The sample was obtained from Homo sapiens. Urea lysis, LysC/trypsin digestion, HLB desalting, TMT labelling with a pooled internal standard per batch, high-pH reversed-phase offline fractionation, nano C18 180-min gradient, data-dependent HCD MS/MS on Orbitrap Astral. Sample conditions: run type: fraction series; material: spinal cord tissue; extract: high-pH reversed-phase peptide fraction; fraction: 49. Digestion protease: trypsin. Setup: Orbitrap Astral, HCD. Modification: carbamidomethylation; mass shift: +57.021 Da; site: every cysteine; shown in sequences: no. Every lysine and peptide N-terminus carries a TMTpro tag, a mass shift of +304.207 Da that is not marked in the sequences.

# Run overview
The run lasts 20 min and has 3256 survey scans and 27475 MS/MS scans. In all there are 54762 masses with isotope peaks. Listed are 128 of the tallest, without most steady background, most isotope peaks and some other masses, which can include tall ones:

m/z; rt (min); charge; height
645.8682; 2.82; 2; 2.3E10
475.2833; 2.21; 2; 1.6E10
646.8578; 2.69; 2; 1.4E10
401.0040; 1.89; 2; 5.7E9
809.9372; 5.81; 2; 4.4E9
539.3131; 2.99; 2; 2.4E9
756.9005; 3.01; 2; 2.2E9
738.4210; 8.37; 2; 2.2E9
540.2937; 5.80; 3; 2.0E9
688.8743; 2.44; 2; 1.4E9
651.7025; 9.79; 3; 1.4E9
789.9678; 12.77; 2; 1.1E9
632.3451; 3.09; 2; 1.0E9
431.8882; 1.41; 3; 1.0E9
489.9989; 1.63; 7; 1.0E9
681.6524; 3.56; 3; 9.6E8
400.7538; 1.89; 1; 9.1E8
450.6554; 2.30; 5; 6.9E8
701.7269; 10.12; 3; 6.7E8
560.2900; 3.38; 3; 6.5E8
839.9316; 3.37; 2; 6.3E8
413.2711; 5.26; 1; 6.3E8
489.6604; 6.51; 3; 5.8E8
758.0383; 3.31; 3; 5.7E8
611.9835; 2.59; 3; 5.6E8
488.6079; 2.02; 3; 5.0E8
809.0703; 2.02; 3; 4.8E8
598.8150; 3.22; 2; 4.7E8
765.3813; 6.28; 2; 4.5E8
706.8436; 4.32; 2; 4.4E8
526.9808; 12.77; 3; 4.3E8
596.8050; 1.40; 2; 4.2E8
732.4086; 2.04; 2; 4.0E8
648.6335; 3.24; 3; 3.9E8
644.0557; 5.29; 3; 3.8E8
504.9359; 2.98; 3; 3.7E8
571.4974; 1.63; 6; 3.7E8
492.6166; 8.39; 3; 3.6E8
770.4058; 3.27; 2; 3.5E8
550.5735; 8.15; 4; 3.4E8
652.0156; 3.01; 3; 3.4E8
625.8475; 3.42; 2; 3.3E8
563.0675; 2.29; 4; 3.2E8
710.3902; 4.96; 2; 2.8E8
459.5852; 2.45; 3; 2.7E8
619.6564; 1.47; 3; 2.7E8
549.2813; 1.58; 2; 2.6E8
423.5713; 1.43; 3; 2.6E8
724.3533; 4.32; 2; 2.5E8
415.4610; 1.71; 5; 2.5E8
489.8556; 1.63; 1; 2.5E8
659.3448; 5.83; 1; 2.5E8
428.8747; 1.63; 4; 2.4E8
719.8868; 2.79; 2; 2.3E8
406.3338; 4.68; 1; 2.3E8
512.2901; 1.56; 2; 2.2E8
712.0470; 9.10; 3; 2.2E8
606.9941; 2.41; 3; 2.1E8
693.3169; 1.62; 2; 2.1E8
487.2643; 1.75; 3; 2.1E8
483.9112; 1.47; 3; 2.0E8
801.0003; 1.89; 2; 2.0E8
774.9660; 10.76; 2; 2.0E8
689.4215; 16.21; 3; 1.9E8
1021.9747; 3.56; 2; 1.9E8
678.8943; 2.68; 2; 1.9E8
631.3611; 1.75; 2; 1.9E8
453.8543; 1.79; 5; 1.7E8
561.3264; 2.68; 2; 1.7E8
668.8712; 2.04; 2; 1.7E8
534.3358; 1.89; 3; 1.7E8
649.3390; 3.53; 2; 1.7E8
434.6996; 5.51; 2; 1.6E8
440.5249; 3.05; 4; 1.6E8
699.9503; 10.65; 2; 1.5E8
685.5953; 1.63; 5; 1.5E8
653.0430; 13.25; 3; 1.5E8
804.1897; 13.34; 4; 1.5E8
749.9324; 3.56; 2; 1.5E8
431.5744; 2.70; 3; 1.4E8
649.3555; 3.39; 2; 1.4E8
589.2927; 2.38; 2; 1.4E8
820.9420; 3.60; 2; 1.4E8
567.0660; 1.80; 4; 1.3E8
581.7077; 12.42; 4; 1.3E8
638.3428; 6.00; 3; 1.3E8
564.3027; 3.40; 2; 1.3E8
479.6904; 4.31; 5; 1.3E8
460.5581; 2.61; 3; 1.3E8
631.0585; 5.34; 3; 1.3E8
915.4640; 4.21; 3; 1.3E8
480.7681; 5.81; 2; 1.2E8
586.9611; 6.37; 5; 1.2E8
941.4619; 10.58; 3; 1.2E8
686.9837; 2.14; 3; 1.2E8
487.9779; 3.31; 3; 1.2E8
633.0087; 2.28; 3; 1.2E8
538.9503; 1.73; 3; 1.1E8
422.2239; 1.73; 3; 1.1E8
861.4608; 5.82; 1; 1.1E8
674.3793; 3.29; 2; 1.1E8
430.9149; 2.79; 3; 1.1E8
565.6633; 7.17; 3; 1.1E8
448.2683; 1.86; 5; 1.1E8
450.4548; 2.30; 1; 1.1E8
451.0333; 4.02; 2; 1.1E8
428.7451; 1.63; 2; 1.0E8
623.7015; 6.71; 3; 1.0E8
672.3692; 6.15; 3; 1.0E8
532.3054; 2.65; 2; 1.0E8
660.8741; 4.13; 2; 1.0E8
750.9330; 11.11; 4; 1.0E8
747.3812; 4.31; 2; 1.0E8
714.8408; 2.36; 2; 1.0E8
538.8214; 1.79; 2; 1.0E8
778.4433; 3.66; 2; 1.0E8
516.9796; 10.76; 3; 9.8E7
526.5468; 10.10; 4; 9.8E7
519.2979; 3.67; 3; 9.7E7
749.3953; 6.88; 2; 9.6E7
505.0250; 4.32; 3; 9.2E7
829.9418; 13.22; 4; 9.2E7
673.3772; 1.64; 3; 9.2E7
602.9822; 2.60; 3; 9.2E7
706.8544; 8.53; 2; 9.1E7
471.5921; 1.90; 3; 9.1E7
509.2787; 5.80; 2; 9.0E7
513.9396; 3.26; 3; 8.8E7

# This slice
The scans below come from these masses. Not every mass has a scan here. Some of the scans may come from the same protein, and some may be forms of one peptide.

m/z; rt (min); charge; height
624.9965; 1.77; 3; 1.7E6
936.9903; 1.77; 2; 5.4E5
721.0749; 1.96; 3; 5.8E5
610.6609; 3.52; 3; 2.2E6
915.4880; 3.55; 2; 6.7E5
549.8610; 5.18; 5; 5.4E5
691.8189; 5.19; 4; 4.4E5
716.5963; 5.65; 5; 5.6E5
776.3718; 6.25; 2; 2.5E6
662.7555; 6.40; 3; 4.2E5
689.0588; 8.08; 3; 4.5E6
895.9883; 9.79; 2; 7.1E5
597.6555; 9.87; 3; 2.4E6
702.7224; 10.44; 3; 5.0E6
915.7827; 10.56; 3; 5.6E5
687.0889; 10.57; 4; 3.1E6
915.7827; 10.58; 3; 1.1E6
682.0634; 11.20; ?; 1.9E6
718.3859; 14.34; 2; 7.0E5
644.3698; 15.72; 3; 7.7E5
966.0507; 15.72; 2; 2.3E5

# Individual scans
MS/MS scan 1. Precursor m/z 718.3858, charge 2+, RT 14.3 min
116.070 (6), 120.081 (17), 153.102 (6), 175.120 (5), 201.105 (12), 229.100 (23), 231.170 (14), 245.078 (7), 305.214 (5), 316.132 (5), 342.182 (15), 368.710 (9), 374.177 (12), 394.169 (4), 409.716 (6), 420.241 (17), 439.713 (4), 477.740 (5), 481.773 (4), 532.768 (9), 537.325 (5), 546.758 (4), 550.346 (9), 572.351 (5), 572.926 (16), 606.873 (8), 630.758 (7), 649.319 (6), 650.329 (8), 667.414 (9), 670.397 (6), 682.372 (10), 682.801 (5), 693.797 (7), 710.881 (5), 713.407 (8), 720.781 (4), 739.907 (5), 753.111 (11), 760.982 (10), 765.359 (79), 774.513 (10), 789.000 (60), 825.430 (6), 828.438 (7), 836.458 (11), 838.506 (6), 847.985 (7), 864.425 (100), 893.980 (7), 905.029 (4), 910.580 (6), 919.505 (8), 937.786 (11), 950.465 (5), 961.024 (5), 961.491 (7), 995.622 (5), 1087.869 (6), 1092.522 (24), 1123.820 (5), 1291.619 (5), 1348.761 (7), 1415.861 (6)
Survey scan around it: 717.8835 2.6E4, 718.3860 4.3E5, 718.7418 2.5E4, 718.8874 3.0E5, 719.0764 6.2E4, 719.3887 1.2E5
Peptide: DTEDVPMILV
Estimated probability: 99%
Other possibilities: -
Peak assignments: 231.170 is y2+; 305.214 is intact tag; 342.182 is internal PMI; 420.241 is b1+; 572.351 is y5+; 650.329 is b3+; 765.359 is b4+; 864.425 is b5+; 961.491 is b6+; 1092.522 is b7+

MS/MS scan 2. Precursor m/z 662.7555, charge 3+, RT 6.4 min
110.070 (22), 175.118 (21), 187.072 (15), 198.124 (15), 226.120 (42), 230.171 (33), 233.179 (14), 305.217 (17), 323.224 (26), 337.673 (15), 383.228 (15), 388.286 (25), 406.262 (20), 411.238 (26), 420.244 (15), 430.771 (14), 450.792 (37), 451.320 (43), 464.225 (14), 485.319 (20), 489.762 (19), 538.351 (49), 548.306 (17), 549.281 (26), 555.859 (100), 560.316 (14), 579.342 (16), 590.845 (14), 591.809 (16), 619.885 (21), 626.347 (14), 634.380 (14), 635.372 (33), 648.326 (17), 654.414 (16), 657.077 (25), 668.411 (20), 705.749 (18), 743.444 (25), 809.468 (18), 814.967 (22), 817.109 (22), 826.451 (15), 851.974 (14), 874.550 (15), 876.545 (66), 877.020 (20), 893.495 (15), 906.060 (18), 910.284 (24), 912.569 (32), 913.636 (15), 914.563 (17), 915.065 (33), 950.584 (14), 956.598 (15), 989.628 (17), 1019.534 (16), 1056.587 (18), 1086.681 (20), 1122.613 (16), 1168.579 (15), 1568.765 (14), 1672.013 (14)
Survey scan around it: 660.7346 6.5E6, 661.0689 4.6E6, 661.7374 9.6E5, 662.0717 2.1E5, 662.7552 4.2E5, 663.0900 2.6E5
Peptide: YKPLPQISK
Estimated probability: 99%
Other possibilities: -
Peak assignments: 450.792 is b2++; 451.320 is y1+; 538.351 is y2+; 555.859 is b4++; 657.077 is precursor-NH3+++; 668.411 is b6++; 876.545 is y5+; 989.628 is y6+; 1086.681 is y7+

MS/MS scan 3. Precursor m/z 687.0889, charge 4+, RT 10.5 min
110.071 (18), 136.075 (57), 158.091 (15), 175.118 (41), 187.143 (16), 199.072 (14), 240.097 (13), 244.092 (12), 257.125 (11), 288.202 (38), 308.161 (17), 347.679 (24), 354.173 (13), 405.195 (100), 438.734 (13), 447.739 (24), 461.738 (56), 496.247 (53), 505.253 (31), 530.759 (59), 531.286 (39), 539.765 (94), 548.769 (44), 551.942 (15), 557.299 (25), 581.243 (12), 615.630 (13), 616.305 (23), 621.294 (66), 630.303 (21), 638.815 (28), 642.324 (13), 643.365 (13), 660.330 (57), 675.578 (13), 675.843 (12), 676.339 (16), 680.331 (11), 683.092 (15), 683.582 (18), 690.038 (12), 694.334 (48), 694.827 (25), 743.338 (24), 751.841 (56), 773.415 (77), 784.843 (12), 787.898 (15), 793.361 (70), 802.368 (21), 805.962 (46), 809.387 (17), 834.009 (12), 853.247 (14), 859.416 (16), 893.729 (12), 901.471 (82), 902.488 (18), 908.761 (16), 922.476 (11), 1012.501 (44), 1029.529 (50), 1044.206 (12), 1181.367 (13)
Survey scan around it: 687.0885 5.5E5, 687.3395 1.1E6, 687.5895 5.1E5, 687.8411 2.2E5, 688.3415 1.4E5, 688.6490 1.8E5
Peptide: HN(+0.98)HDLSSYQDTIQQLENELR
Estimated probability: 98%
Other possibilities: -
Peak assignments: 110.071 is immonium H; 136.075 is immonium Y; 158.091 is y1-NH3+; 175.118 is y1+; 244.092 is internal QD; 257.125 is internal QQ; 288.202 is y2+; 308.161 is b5+++; 347.679 is b3++; 405.195 is b4++; 461.738 is b5++; 496.247 is b6-H2O++; 505.253 is b6++; 531.286 is y4+; 539.765 is b7-H2O++; 548.769 is b7++; 557.299 is b2+; 615.630 is b13+++; 621.294 is b8-H2O++; 630.303 is b8++; 642.324 is y5-H2O+; 660.330 is y5+; 676.339 is b3-H2O+; 694.334 is b9++; 743.338 is b10-NH3++; 751.841 is b10++; 773.415 is y6+; 793.361 is b11-H2O++; 802.368 is b11++; 809.387 is b4+; 901.471 is y7+; 922.476 is b5+; 1012.501 is y8-NH3+; 1029.529 is y8+

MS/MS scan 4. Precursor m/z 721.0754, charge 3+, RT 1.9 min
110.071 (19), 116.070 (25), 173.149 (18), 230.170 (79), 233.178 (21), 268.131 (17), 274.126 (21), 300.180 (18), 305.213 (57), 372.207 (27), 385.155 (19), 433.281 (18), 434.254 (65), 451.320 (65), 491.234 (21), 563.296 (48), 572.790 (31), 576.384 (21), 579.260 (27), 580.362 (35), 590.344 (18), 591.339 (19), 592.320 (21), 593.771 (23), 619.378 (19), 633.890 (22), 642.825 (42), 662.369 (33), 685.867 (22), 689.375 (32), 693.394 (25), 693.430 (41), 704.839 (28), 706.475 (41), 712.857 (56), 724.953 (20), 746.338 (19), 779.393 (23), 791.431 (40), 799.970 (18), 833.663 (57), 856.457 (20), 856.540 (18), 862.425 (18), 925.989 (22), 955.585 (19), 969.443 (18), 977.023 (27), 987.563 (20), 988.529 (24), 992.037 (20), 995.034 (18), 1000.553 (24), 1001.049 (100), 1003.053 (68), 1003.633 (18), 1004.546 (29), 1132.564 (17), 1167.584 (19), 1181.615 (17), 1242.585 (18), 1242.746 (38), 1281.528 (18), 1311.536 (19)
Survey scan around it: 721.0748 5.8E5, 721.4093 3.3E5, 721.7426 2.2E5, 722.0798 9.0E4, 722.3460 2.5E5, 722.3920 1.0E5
Peptide: EEVEQETKEK
Estimated probability: 99%
Other possibilities: -
Peak assignments: 305.213 is intact tag; 434.254 is b1+; 451.320 is y1+; 563.296 is b2+; 580.362 is y2+; 662.369 is b3+; 791.431 is b8++; 799.970 is y8++; 1242.746 is y5+

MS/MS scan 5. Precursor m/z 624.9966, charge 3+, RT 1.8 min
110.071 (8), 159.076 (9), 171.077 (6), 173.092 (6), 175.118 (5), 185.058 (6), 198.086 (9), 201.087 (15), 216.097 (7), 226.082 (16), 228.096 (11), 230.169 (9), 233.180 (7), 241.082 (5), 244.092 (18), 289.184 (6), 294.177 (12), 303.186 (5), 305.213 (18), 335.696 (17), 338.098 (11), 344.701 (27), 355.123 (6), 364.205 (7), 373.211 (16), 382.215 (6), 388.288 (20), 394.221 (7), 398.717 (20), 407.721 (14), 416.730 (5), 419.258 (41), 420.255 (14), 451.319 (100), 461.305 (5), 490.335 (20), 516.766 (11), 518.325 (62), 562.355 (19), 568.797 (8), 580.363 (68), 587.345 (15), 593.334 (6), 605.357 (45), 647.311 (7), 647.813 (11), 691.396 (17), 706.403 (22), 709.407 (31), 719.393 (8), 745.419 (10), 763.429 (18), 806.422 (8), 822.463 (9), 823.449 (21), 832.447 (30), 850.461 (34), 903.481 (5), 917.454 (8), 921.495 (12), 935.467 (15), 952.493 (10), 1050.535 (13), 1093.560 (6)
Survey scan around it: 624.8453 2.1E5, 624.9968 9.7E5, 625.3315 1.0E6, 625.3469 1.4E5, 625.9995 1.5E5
Peptide: NVSTGSAENEEK
Estimated probability: 99%
Other possibilities: -
Peak assignments: 159.076 is internal TG; 173.092 is internal AE-CO; 198.086 is internal GSA-H2O; 201.087 is internal AE; 216.097 is internal GSA; 226.082 is internal EN-H2O; 244.092 is internal EN; 305.213 is intact tag; 419.258 is b1+; 451.319 is y1+; 490.335 is a2+; 518.325 is b2+; 562.355 is y2-H2O+; 580.363 is y2+; 587.345 is b3-H2O+; 605.357 is b3+; 691.396 is y3-H2O+; 706.403 is b4+; 709.407 is y3+; 745.419 is b5-H2O+; 763.429 is b5+; 806.422 is y4-NH3+; 822.463 is a6+; 823.449 is y4+; 832.447 is b6-H2O+; 850.461 is b6+; 903.481 is b7-H2O+; 921.495 is b7+; 935.467 is y5-NH3+; 952.493 is y5+; 1050.535 is b8+

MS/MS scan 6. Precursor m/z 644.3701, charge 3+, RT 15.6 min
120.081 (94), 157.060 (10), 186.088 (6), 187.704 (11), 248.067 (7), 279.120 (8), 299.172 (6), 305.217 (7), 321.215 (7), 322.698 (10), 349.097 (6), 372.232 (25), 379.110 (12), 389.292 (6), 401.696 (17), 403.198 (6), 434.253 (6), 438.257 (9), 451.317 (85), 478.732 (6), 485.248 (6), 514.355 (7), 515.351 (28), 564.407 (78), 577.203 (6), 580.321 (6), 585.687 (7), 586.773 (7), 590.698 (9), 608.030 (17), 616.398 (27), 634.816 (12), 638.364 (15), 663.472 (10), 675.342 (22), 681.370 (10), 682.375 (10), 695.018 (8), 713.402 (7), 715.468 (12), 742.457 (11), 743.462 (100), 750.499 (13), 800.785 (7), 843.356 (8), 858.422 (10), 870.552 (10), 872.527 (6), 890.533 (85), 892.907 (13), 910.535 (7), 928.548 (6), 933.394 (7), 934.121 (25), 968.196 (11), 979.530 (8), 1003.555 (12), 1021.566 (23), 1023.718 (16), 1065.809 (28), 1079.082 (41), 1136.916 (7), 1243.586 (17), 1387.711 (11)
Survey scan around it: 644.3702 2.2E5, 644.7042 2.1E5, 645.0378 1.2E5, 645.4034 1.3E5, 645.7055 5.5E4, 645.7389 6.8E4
Peptide: PLEVFMCSVLK
Estimated probability: 99%
Other possibilities: -
Peak assignments: 120.081 is immonium F; 305.217 is intact tag; 379.110 is internal MCS; 451.317 is y1+; 515.351 is b2+; 564.407 is y2+; 616.398 is a3+; 638.364 is precursor-H2O+++; 663.472 is y3+; 715.468 is a4+; 743.462 is b4+; 750.499 is y4+; 872.527 is b5-H2O+; 890.533 is b5+; 910.535 is y5+; 1003.555 is b6-H2O+; 1021.566 is b6+

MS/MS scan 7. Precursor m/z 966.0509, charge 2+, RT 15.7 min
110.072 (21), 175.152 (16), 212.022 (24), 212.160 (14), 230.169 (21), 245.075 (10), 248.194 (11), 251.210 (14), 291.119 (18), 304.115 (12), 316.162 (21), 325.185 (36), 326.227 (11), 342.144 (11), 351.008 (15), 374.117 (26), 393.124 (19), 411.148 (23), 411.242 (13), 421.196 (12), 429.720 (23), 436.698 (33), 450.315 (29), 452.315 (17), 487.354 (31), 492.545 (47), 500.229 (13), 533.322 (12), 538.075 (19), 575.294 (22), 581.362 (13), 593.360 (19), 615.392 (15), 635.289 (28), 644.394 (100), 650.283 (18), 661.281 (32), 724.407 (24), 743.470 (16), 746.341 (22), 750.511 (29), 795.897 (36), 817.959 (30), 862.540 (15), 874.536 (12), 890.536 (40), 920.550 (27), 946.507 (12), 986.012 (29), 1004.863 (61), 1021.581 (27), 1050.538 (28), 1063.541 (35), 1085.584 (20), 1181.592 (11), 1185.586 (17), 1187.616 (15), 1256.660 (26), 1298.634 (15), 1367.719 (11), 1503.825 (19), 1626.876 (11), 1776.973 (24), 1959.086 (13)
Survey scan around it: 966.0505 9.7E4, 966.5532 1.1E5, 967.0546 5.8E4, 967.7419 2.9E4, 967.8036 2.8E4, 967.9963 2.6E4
The same neutral mass as scan 6, in a different charge state and at about the same time. Shared peaks include scan 6's b4+, b5+, b6+ and y4+.
Peptide: PLEVFMCSVLK
Estimated probability: 99%
Other possibilities: -
Peak assignments: 487.354 is a2+; 644.394 is b3+; 743.470 is b4+; 750.511 is y4+; 862.540 is a5+; 890.536 is b5+; 1021.581 is b6+; 1181.592 is b7+; 1367.719 is b9+

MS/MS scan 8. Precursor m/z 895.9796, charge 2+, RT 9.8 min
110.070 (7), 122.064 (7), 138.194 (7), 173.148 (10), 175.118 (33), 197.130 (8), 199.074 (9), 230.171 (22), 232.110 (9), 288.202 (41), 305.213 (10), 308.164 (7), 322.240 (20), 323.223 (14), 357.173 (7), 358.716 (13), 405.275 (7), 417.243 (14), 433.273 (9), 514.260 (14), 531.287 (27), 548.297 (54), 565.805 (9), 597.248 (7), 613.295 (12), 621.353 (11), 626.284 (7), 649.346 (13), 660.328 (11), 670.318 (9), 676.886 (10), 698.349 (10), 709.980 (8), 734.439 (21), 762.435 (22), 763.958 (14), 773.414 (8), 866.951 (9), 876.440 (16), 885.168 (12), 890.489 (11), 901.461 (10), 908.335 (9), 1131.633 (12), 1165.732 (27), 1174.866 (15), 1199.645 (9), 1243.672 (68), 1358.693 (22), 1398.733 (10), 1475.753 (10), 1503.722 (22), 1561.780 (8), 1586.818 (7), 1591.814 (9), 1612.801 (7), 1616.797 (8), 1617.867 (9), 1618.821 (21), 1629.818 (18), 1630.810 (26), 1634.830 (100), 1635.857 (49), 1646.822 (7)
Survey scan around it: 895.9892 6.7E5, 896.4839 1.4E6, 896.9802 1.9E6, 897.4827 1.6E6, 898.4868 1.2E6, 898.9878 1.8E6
Compared with scan 3, the neutral mass is about 954.38 Da lighter. Shared peaks include scan 3's y1+, y2+, y4+, y5+, y6+ and y7+.
Peptide: QDTIQQLENELR
Estimated probability: 99%
Other possibilities: -
Peak assignments: 175.118 is y1+; 288.202 is y2+; 305.213 is intact tag; 357.173 is internal LEN; 405.275 is a1+; 417.243 is y3+; 433.273 is b1+; 514.260 is y4-NH3+; 531.287 is y4+; 548.297 is b2+; 621.353 is a3+; 649.346 is b3+; 660.328 is y5+; 734.439 is a4+; 762.435 is b4+; 773.414 is y6+; 890.489 is b5+; 901.461 is y7+; 1131.633 is b7+; 1243.672 is y10+; 1358.693 is y11+

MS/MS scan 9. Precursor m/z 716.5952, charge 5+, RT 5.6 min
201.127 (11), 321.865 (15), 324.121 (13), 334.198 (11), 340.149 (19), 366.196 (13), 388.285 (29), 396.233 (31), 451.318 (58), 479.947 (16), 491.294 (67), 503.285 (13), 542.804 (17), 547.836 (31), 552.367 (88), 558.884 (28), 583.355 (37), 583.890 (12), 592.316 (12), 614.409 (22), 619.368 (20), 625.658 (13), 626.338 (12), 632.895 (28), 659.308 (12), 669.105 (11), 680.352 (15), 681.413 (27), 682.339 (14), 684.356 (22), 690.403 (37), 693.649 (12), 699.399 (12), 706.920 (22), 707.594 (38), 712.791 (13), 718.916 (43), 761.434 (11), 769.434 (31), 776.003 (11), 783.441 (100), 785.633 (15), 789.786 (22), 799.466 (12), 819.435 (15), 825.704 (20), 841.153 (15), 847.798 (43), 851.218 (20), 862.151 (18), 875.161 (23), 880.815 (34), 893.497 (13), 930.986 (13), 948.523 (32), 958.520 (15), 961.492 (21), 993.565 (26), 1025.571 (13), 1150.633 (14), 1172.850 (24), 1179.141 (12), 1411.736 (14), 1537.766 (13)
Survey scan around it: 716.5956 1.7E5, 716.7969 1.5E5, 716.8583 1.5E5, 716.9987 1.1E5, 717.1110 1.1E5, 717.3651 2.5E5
Peptide: KEDIAVN(+0.98)GEVEGKEEVEQETK via the M+1 peak
Estimated probability: 65%
Other possibilities: something else (prob. 35%)
Peak assignments: 396.233 is y4-H2O++; 451.318 is y1+; 491.294 is b3++; 547.836 is b4++; 552.367 is y2+; 583.355 is b5++; 619.368 is internal EGK; 632.895 is b6++; 681.413 is y3+; 690.403 is b7++; 712.791 is precursor-H2O^5; 718.916 is b8++; 783.441 is b9++; 847.798 is b15+++; 880.815 is b16+++; 948.523 is y11-H2O++

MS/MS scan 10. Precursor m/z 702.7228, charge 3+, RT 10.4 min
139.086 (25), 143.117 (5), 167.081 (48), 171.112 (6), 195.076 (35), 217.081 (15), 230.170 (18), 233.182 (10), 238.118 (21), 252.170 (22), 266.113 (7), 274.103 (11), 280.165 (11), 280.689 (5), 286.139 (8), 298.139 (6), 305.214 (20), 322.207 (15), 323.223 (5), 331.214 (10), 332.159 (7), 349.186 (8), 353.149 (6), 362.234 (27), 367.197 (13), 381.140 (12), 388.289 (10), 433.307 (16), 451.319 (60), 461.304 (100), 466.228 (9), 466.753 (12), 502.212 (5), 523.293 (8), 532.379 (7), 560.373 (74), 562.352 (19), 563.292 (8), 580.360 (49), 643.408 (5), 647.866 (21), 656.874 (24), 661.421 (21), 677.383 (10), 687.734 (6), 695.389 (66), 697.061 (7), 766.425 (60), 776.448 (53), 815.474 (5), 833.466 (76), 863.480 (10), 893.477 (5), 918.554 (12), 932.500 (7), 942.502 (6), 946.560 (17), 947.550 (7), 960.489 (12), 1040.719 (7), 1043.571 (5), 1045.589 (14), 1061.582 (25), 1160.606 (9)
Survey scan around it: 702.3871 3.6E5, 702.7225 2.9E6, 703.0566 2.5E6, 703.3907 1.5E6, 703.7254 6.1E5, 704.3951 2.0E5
Peptide: GVVTN(-17.03)GLDLSPADEK
Estimated probability: 70%
Other possibilities: something else (prob. 30%)
Peak assignments: 143.117 is internal GL-CO; 171.112 is internal GL; 286.139 is internal GLD; 298.139 is internal VTN(-17.03); 305.214 is intact tag; 362.234 is b1+; 433.307 is a2+; 451.319 is y1+; 461.304 is b2+; 466.753 is y6-H2O++; 523.293 is y7-H2O++; 532.379 is a3+; 560.373 is b3+; 562.352 is y2-H2O+; 580.360 is y2+; 643.408 is b4-H2O+; 661.421 is b4+; 677.383 is y3-H2O+; 695.389 is y3+; 766.425 is y4+; 863.480 is y5+; 932.500 is y6-H2O+; 1043.571 is b8+; 1045.589 is y7-H2O+; 1160.606 is y8-H2O+

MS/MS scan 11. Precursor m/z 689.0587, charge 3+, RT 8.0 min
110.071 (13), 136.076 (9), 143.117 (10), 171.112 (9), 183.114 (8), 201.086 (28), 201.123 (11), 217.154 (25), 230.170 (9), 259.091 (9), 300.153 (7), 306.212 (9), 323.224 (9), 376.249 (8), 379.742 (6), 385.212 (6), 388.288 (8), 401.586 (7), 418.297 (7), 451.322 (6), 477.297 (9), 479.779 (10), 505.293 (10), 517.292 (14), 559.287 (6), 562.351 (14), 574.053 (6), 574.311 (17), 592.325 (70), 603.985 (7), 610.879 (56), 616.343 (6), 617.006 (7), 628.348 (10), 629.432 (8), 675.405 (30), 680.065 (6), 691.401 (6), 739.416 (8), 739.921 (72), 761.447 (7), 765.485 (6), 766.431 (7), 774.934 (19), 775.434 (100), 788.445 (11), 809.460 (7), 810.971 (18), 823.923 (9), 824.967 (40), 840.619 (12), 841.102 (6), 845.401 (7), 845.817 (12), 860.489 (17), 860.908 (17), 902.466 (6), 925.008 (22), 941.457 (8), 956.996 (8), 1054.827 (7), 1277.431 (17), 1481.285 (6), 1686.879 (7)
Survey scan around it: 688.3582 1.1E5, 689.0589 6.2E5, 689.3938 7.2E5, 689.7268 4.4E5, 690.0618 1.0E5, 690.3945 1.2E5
Peptide: AESPVKEEAVAEVV
Estimated probability: 99%
Other possibilities: -
Peak assignments: 143.117 is internal AV-CO; 171.112 is internal AV; 201.086 is internal EA; 217.154 is y2+; 259.091 is internal EE; 300.153 is internal EAV; 376.249 is b1+; 477.297 is a2+; 505.293 is b2+; 562.351 is internal KE; 574.311 is b3-H2O+; 592.325 is b3+; 610.879 is b6++; 629.432 is internal PVK; 675.405 is b7++; 739.921 is b8++; 766.431 is b9-H2O++; 775.434 is b9++; 788.445 is b5+; 824.967 is b10++; 860.489 is b11++; 925.008 is b12++

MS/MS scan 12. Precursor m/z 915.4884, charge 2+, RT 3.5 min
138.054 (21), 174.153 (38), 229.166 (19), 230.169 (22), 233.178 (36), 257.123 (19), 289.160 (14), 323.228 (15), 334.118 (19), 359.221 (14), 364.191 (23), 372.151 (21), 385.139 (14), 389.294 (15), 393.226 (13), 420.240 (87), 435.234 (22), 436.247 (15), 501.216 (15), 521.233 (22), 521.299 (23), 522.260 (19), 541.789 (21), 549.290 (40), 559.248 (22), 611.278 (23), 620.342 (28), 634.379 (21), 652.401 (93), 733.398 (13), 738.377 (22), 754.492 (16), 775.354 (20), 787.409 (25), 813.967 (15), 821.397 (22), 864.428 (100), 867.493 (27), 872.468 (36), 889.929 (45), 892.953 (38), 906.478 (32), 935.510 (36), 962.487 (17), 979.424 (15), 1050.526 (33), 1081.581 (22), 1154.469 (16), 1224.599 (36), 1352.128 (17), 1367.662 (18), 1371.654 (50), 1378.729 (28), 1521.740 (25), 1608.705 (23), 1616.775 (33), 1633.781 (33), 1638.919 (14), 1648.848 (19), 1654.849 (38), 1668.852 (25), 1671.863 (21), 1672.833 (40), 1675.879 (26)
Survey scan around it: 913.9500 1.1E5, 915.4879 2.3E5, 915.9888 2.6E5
Peptide: DELSDVSQGGSK
Estimated probability: 99%
Other possibilities: -
Peak assignments: 420.240 is b1+; 521.299 is a2+; 549.290 is b2+; 634.379 is a3+; 652.401 is y4+; 864.428 is b5+; 867.493 is y6+; 906.478 is precursor-H2O++; 1050.526 is b7+; 1081.581 is y8+

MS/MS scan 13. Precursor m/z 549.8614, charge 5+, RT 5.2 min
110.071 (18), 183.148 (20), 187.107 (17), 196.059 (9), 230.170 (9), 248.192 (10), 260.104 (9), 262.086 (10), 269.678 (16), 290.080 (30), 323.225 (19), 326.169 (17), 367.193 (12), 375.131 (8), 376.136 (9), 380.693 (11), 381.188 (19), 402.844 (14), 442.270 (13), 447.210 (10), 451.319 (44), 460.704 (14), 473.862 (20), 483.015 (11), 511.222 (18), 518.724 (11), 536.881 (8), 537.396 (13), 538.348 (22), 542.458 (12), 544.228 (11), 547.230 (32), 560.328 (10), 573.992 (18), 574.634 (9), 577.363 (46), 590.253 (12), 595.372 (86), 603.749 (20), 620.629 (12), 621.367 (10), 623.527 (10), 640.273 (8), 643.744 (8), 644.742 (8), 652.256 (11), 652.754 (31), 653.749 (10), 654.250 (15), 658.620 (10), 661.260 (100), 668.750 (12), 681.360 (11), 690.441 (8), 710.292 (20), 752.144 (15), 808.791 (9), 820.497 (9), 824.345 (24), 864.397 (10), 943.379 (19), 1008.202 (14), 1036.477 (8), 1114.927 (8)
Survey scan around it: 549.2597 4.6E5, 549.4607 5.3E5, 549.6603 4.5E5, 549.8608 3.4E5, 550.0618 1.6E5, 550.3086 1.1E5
Peptide: HTGCCGDNDPIDVCEIGSK via the M+3 peak
Estimated probability: 90%
Other possibilities: -
Peak assignments: 110.071 is immonium H; 269.678 is y2++; 326.169 is internal DPI; 375.131 is internal DVC; 380.693 is b4++; 442.270 is b1+; 451.319 is y1+; 460.704 is b5++; 538.348 is y2+; 577.363 is y3-H2O+; 595.372 is y3+; 603.749 is b8++; 652.256 is b9-H2O++; 652.754 is b9-NH3++; 661.260 is b9++; 690.441 is y4-H2O+

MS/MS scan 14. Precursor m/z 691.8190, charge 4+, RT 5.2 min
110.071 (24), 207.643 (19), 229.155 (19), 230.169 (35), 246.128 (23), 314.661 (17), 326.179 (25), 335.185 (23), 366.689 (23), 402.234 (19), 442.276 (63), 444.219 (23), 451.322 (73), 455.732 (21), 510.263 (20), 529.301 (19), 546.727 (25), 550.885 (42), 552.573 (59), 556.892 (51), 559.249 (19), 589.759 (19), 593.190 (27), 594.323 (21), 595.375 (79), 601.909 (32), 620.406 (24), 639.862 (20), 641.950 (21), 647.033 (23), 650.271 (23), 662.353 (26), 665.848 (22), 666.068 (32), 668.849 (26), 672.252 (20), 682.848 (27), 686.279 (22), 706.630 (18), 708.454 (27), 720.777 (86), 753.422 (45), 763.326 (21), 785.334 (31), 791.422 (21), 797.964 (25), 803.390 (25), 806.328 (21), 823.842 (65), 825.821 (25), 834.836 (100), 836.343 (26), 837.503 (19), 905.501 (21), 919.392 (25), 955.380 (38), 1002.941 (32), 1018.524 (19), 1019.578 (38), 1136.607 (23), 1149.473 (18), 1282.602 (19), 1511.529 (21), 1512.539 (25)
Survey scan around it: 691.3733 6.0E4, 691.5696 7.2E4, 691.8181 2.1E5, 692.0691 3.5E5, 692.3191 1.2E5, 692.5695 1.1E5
Peptide: no confident match

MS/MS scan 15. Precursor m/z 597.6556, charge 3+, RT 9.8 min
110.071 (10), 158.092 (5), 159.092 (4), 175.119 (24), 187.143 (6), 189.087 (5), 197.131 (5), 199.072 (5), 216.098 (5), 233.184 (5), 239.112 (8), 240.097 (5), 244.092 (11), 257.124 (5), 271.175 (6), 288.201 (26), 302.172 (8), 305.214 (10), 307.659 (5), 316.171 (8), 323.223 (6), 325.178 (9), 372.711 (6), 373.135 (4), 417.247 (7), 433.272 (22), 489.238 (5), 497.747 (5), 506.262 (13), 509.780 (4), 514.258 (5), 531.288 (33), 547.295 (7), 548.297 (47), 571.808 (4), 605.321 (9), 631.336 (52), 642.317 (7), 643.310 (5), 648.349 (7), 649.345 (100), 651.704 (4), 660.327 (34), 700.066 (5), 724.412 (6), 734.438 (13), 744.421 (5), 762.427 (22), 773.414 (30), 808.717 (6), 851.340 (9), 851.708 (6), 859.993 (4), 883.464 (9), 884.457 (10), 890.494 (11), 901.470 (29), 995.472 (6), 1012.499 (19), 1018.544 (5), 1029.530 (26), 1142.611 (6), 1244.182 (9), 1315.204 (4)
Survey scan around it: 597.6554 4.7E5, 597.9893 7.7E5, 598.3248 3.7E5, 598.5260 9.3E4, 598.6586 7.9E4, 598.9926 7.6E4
The same neutral mass as scan 8, at another charge and at about the same time. Recurring here: scan 8's b5+, y1+, y2+, y3+, y4+, y5+, y6+ and y7+.
Peptide: QDTIQQLENELR
Estimated probability: 99%
Other possibilities: -
Peak assignments: 158.092 is y1-NH3+; 175.119 is y1+; 216.098 is internal EN-CO; 244.092 is internal EN; 257.124 is internal QQ; 271.175 is y2-NH3+; 288.201 is y2+; 305.214 is intact tag; 373.135 is internal ENE; 417.247 is y3+; 433.272 is b1+; 506.262 is y8-H2O++; 514.258 is y4-NH3+; 531.288 is y4+; 548.297 is b2+; 571.808 is y9++; 631.336 is b3-H2O+; 642.317 is y5-H2O+; 643.310 is y5-NH3+; 649.345 is b3+; 660.327 is y5+; 734.438 is a4+; 744.421 is b4-H2O+; 762.427 is b4+; 773.414 is y6+; 883.464 is y7-H2O+; 890.494 is b5+; 901.470 is y7+; 1012.499 is y8-NH3+; 1018.544 is b6+; 1029.530 is y8+; 1142.611 is y9+

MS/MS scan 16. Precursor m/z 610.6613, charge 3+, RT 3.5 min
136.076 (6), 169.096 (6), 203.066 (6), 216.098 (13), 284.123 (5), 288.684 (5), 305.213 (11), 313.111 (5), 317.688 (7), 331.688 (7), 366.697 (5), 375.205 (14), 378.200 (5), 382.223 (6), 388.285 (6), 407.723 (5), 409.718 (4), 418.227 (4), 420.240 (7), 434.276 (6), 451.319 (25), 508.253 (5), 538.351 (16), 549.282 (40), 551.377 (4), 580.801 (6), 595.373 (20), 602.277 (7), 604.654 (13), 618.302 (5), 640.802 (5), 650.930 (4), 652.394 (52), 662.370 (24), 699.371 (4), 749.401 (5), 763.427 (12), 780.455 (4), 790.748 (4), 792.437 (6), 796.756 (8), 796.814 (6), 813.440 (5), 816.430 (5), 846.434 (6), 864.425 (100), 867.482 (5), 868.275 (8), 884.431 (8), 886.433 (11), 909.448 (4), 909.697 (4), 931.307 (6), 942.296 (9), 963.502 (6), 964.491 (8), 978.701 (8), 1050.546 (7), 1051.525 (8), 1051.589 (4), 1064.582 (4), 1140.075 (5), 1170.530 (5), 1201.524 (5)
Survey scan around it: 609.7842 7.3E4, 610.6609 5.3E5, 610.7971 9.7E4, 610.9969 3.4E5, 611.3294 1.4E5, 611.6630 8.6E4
The same neutral mass as scan 12, at another charge and at about the same time. Shared peaks include scan 12's b1+, b2+, b5+, y4+ and y6+.
Peptide: DELSDVSQGGSK
Estimated probability: 99%
Other possibilities: -
Peak assignments: 203.066 is internal SD; 216.098 is internal SQ; 305.213 is intact tag; 382.223 is y5-NH3++; 420.240 is b1+; 451.319 is y1+; 538.351 is y2+; 549.282 is b2+; 595.373 is y3+; 604.654 is precursor-H2O+++; 652.394 is y4+; 662.370 is b3+; 749.401 is b4+; 763.427 is y5-NH3+; 780.455 is y5+; 864.425 is b5+; 867.482 is y6+; 963.502 is b6+

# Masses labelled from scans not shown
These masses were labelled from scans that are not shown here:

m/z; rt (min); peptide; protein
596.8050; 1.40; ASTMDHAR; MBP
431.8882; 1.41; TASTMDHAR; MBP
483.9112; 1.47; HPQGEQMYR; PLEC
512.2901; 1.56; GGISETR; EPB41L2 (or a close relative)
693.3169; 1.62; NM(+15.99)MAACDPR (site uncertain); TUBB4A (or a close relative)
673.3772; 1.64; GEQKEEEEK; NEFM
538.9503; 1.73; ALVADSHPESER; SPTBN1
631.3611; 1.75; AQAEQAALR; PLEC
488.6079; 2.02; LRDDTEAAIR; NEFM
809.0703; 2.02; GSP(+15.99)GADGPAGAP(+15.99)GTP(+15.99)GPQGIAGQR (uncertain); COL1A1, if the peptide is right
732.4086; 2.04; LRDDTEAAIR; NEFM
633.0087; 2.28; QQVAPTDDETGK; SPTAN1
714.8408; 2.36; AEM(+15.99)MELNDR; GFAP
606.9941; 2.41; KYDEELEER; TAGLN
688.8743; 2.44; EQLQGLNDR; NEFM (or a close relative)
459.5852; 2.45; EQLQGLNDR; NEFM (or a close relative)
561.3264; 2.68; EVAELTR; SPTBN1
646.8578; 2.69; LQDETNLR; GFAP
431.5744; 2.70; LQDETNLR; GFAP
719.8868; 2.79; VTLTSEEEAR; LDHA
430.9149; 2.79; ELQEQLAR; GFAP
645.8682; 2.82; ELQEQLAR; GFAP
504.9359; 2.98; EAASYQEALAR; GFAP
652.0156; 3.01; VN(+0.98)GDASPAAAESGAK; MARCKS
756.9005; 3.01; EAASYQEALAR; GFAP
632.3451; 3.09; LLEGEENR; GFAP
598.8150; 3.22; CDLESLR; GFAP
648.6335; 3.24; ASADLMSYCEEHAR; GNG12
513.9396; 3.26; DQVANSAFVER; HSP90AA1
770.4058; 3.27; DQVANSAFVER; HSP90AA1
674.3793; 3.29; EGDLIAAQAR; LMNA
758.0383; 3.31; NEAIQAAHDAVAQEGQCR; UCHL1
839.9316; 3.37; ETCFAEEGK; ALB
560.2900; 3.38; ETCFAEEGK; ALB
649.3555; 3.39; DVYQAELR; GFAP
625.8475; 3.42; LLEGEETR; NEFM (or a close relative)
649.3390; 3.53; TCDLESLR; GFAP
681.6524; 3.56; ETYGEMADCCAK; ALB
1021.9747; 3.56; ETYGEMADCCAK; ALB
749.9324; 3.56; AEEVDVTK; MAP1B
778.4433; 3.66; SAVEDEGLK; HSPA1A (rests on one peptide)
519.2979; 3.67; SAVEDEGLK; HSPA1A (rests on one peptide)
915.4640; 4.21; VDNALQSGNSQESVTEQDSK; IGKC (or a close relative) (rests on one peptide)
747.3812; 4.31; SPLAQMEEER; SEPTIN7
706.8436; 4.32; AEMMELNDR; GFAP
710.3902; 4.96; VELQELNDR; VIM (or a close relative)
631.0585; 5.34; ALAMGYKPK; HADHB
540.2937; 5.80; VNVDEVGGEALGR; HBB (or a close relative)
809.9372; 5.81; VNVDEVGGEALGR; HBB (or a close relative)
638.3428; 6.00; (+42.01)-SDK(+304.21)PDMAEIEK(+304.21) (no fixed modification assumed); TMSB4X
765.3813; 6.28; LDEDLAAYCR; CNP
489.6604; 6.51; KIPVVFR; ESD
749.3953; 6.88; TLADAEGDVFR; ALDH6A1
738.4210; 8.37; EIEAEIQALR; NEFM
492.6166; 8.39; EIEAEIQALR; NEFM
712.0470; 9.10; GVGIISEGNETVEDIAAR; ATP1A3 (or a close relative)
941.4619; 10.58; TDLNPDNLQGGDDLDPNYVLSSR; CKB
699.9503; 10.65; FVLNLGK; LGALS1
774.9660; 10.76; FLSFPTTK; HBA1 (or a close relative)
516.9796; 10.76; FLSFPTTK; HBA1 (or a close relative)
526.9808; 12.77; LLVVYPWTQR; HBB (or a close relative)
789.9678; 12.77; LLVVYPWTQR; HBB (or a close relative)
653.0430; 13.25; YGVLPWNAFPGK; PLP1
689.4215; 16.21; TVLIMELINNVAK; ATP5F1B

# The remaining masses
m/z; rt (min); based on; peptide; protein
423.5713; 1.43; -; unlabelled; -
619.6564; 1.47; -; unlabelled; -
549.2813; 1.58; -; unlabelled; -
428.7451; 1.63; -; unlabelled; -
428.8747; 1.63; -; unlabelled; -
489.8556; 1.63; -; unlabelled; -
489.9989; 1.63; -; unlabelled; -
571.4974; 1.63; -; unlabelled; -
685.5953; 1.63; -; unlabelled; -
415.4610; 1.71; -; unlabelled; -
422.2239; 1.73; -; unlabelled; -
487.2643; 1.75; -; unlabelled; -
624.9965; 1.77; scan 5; NVSTGSAENEEK; SPAG9
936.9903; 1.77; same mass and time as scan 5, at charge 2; NVSTGSAENEEK; SPAG9
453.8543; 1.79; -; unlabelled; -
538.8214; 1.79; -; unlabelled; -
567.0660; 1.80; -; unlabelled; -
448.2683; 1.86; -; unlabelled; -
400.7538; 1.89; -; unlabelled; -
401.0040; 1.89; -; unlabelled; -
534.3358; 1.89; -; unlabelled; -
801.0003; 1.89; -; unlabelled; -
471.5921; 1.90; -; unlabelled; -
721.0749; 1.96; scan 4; EEVEQETKEK; NEFM
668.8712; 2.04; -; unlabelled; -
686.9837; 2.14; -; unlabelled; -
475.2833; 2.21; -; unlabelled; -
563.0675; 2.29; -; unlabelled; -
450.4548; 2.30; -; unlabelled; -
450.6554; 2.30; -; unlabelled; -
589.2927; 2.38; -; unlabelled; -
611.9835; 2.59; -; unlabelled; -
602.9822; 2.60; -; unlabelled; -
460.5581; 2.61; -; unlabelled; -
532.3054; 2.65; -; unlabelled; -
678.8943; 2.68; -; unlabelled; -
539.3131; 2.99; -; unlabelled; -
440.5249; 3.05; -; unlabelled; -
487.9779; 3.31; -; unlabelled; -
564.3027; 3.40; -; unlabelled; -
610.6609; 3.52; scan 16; DELSDVSQGGSK; SPAG9
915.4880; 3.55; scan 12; DELSDVSQGGSK; SPAG9
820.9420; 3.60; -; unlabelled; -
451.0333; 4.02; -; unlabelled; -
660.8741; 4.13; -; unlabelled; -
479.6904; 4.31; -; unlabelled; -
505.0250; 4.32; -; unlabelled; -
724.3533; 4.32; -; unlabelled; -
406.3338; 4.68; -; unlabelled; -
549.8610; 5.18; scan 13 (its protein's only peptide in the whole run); HTGCCGDNDPIDVCEIGSK via the M+3 peak; PPA1 (rests on one peptide)
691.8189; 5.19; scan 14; unlabelled; -
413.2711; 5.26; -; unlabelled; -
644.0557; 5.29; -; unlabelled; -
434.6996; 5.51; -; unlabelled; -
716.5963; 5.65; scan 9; KEDIAVN(+0.98)GEVEGKEEVEQETK via the M+1 peak (uncertain); NEFM, if the peptide is right
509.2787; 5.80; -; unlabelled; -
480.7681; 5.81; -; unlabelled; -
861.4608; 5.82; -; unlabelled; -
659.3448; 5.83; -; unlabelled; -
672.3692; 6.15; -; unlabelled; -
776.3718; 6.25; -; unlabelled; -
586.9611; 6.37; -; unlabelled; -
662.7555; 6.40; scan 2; YKPLPQISK; SACM1L
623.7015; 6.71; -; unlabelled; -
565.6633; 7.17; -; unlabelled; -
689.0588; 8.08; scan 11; AESPVKEEAVAEVV; NEFM
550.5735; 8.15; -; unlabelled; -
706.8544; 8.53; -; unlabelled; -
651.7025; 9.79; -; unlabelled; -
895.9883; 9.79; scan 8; QDTIQQLENELR; NEFM
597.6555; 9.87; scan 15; QDTIQQLENELR; NEFM
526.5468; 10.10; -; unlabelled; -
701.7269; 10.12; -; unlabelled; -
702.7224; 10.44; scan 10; GVVTN(-17.03)GLDLSPADEK (uncertain); NEFM, if the peptide is right
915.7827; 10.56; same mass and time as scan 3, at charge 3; HN(+0.98)HDLSSYQDTIQQLENELR; NEFM
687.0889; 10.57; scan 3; HN(+0.98)HDLSSYQDTIQQLENELR; NEFM
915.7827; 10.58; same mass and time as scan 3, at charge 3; HN(+0.98)HDLSSYQDTIQQLENELR; NEFM
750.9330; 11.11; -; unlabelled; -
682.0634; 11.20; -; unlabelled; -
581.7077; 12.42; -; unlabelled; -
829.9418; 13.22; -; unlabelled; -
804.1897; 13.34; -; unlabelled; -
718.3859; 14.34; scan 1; DTEDVPMILV; RAP1A
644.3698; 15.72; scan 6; PLEVFMCSVLK; SAR1B
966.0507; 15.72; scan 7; PLEVFMCSVLK; SAR1B

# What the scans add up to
- Scans 3, 4, 8, 11 and 15: 4 peptides of Neurofilament medium polypeptide (NEFM, P07197). These scans cover residues 352-371, 734-747 and 810-819 of its 916 residues. Scans 9 and 10 may belong here too.
- Scans 5, 12 and 16: 2 peptides of C-Jun-amino-terminal kinase-interacting protein 4 (SPAG9, O60271). These scans cover residues 262-273 and 327-338 of its 1321 residues.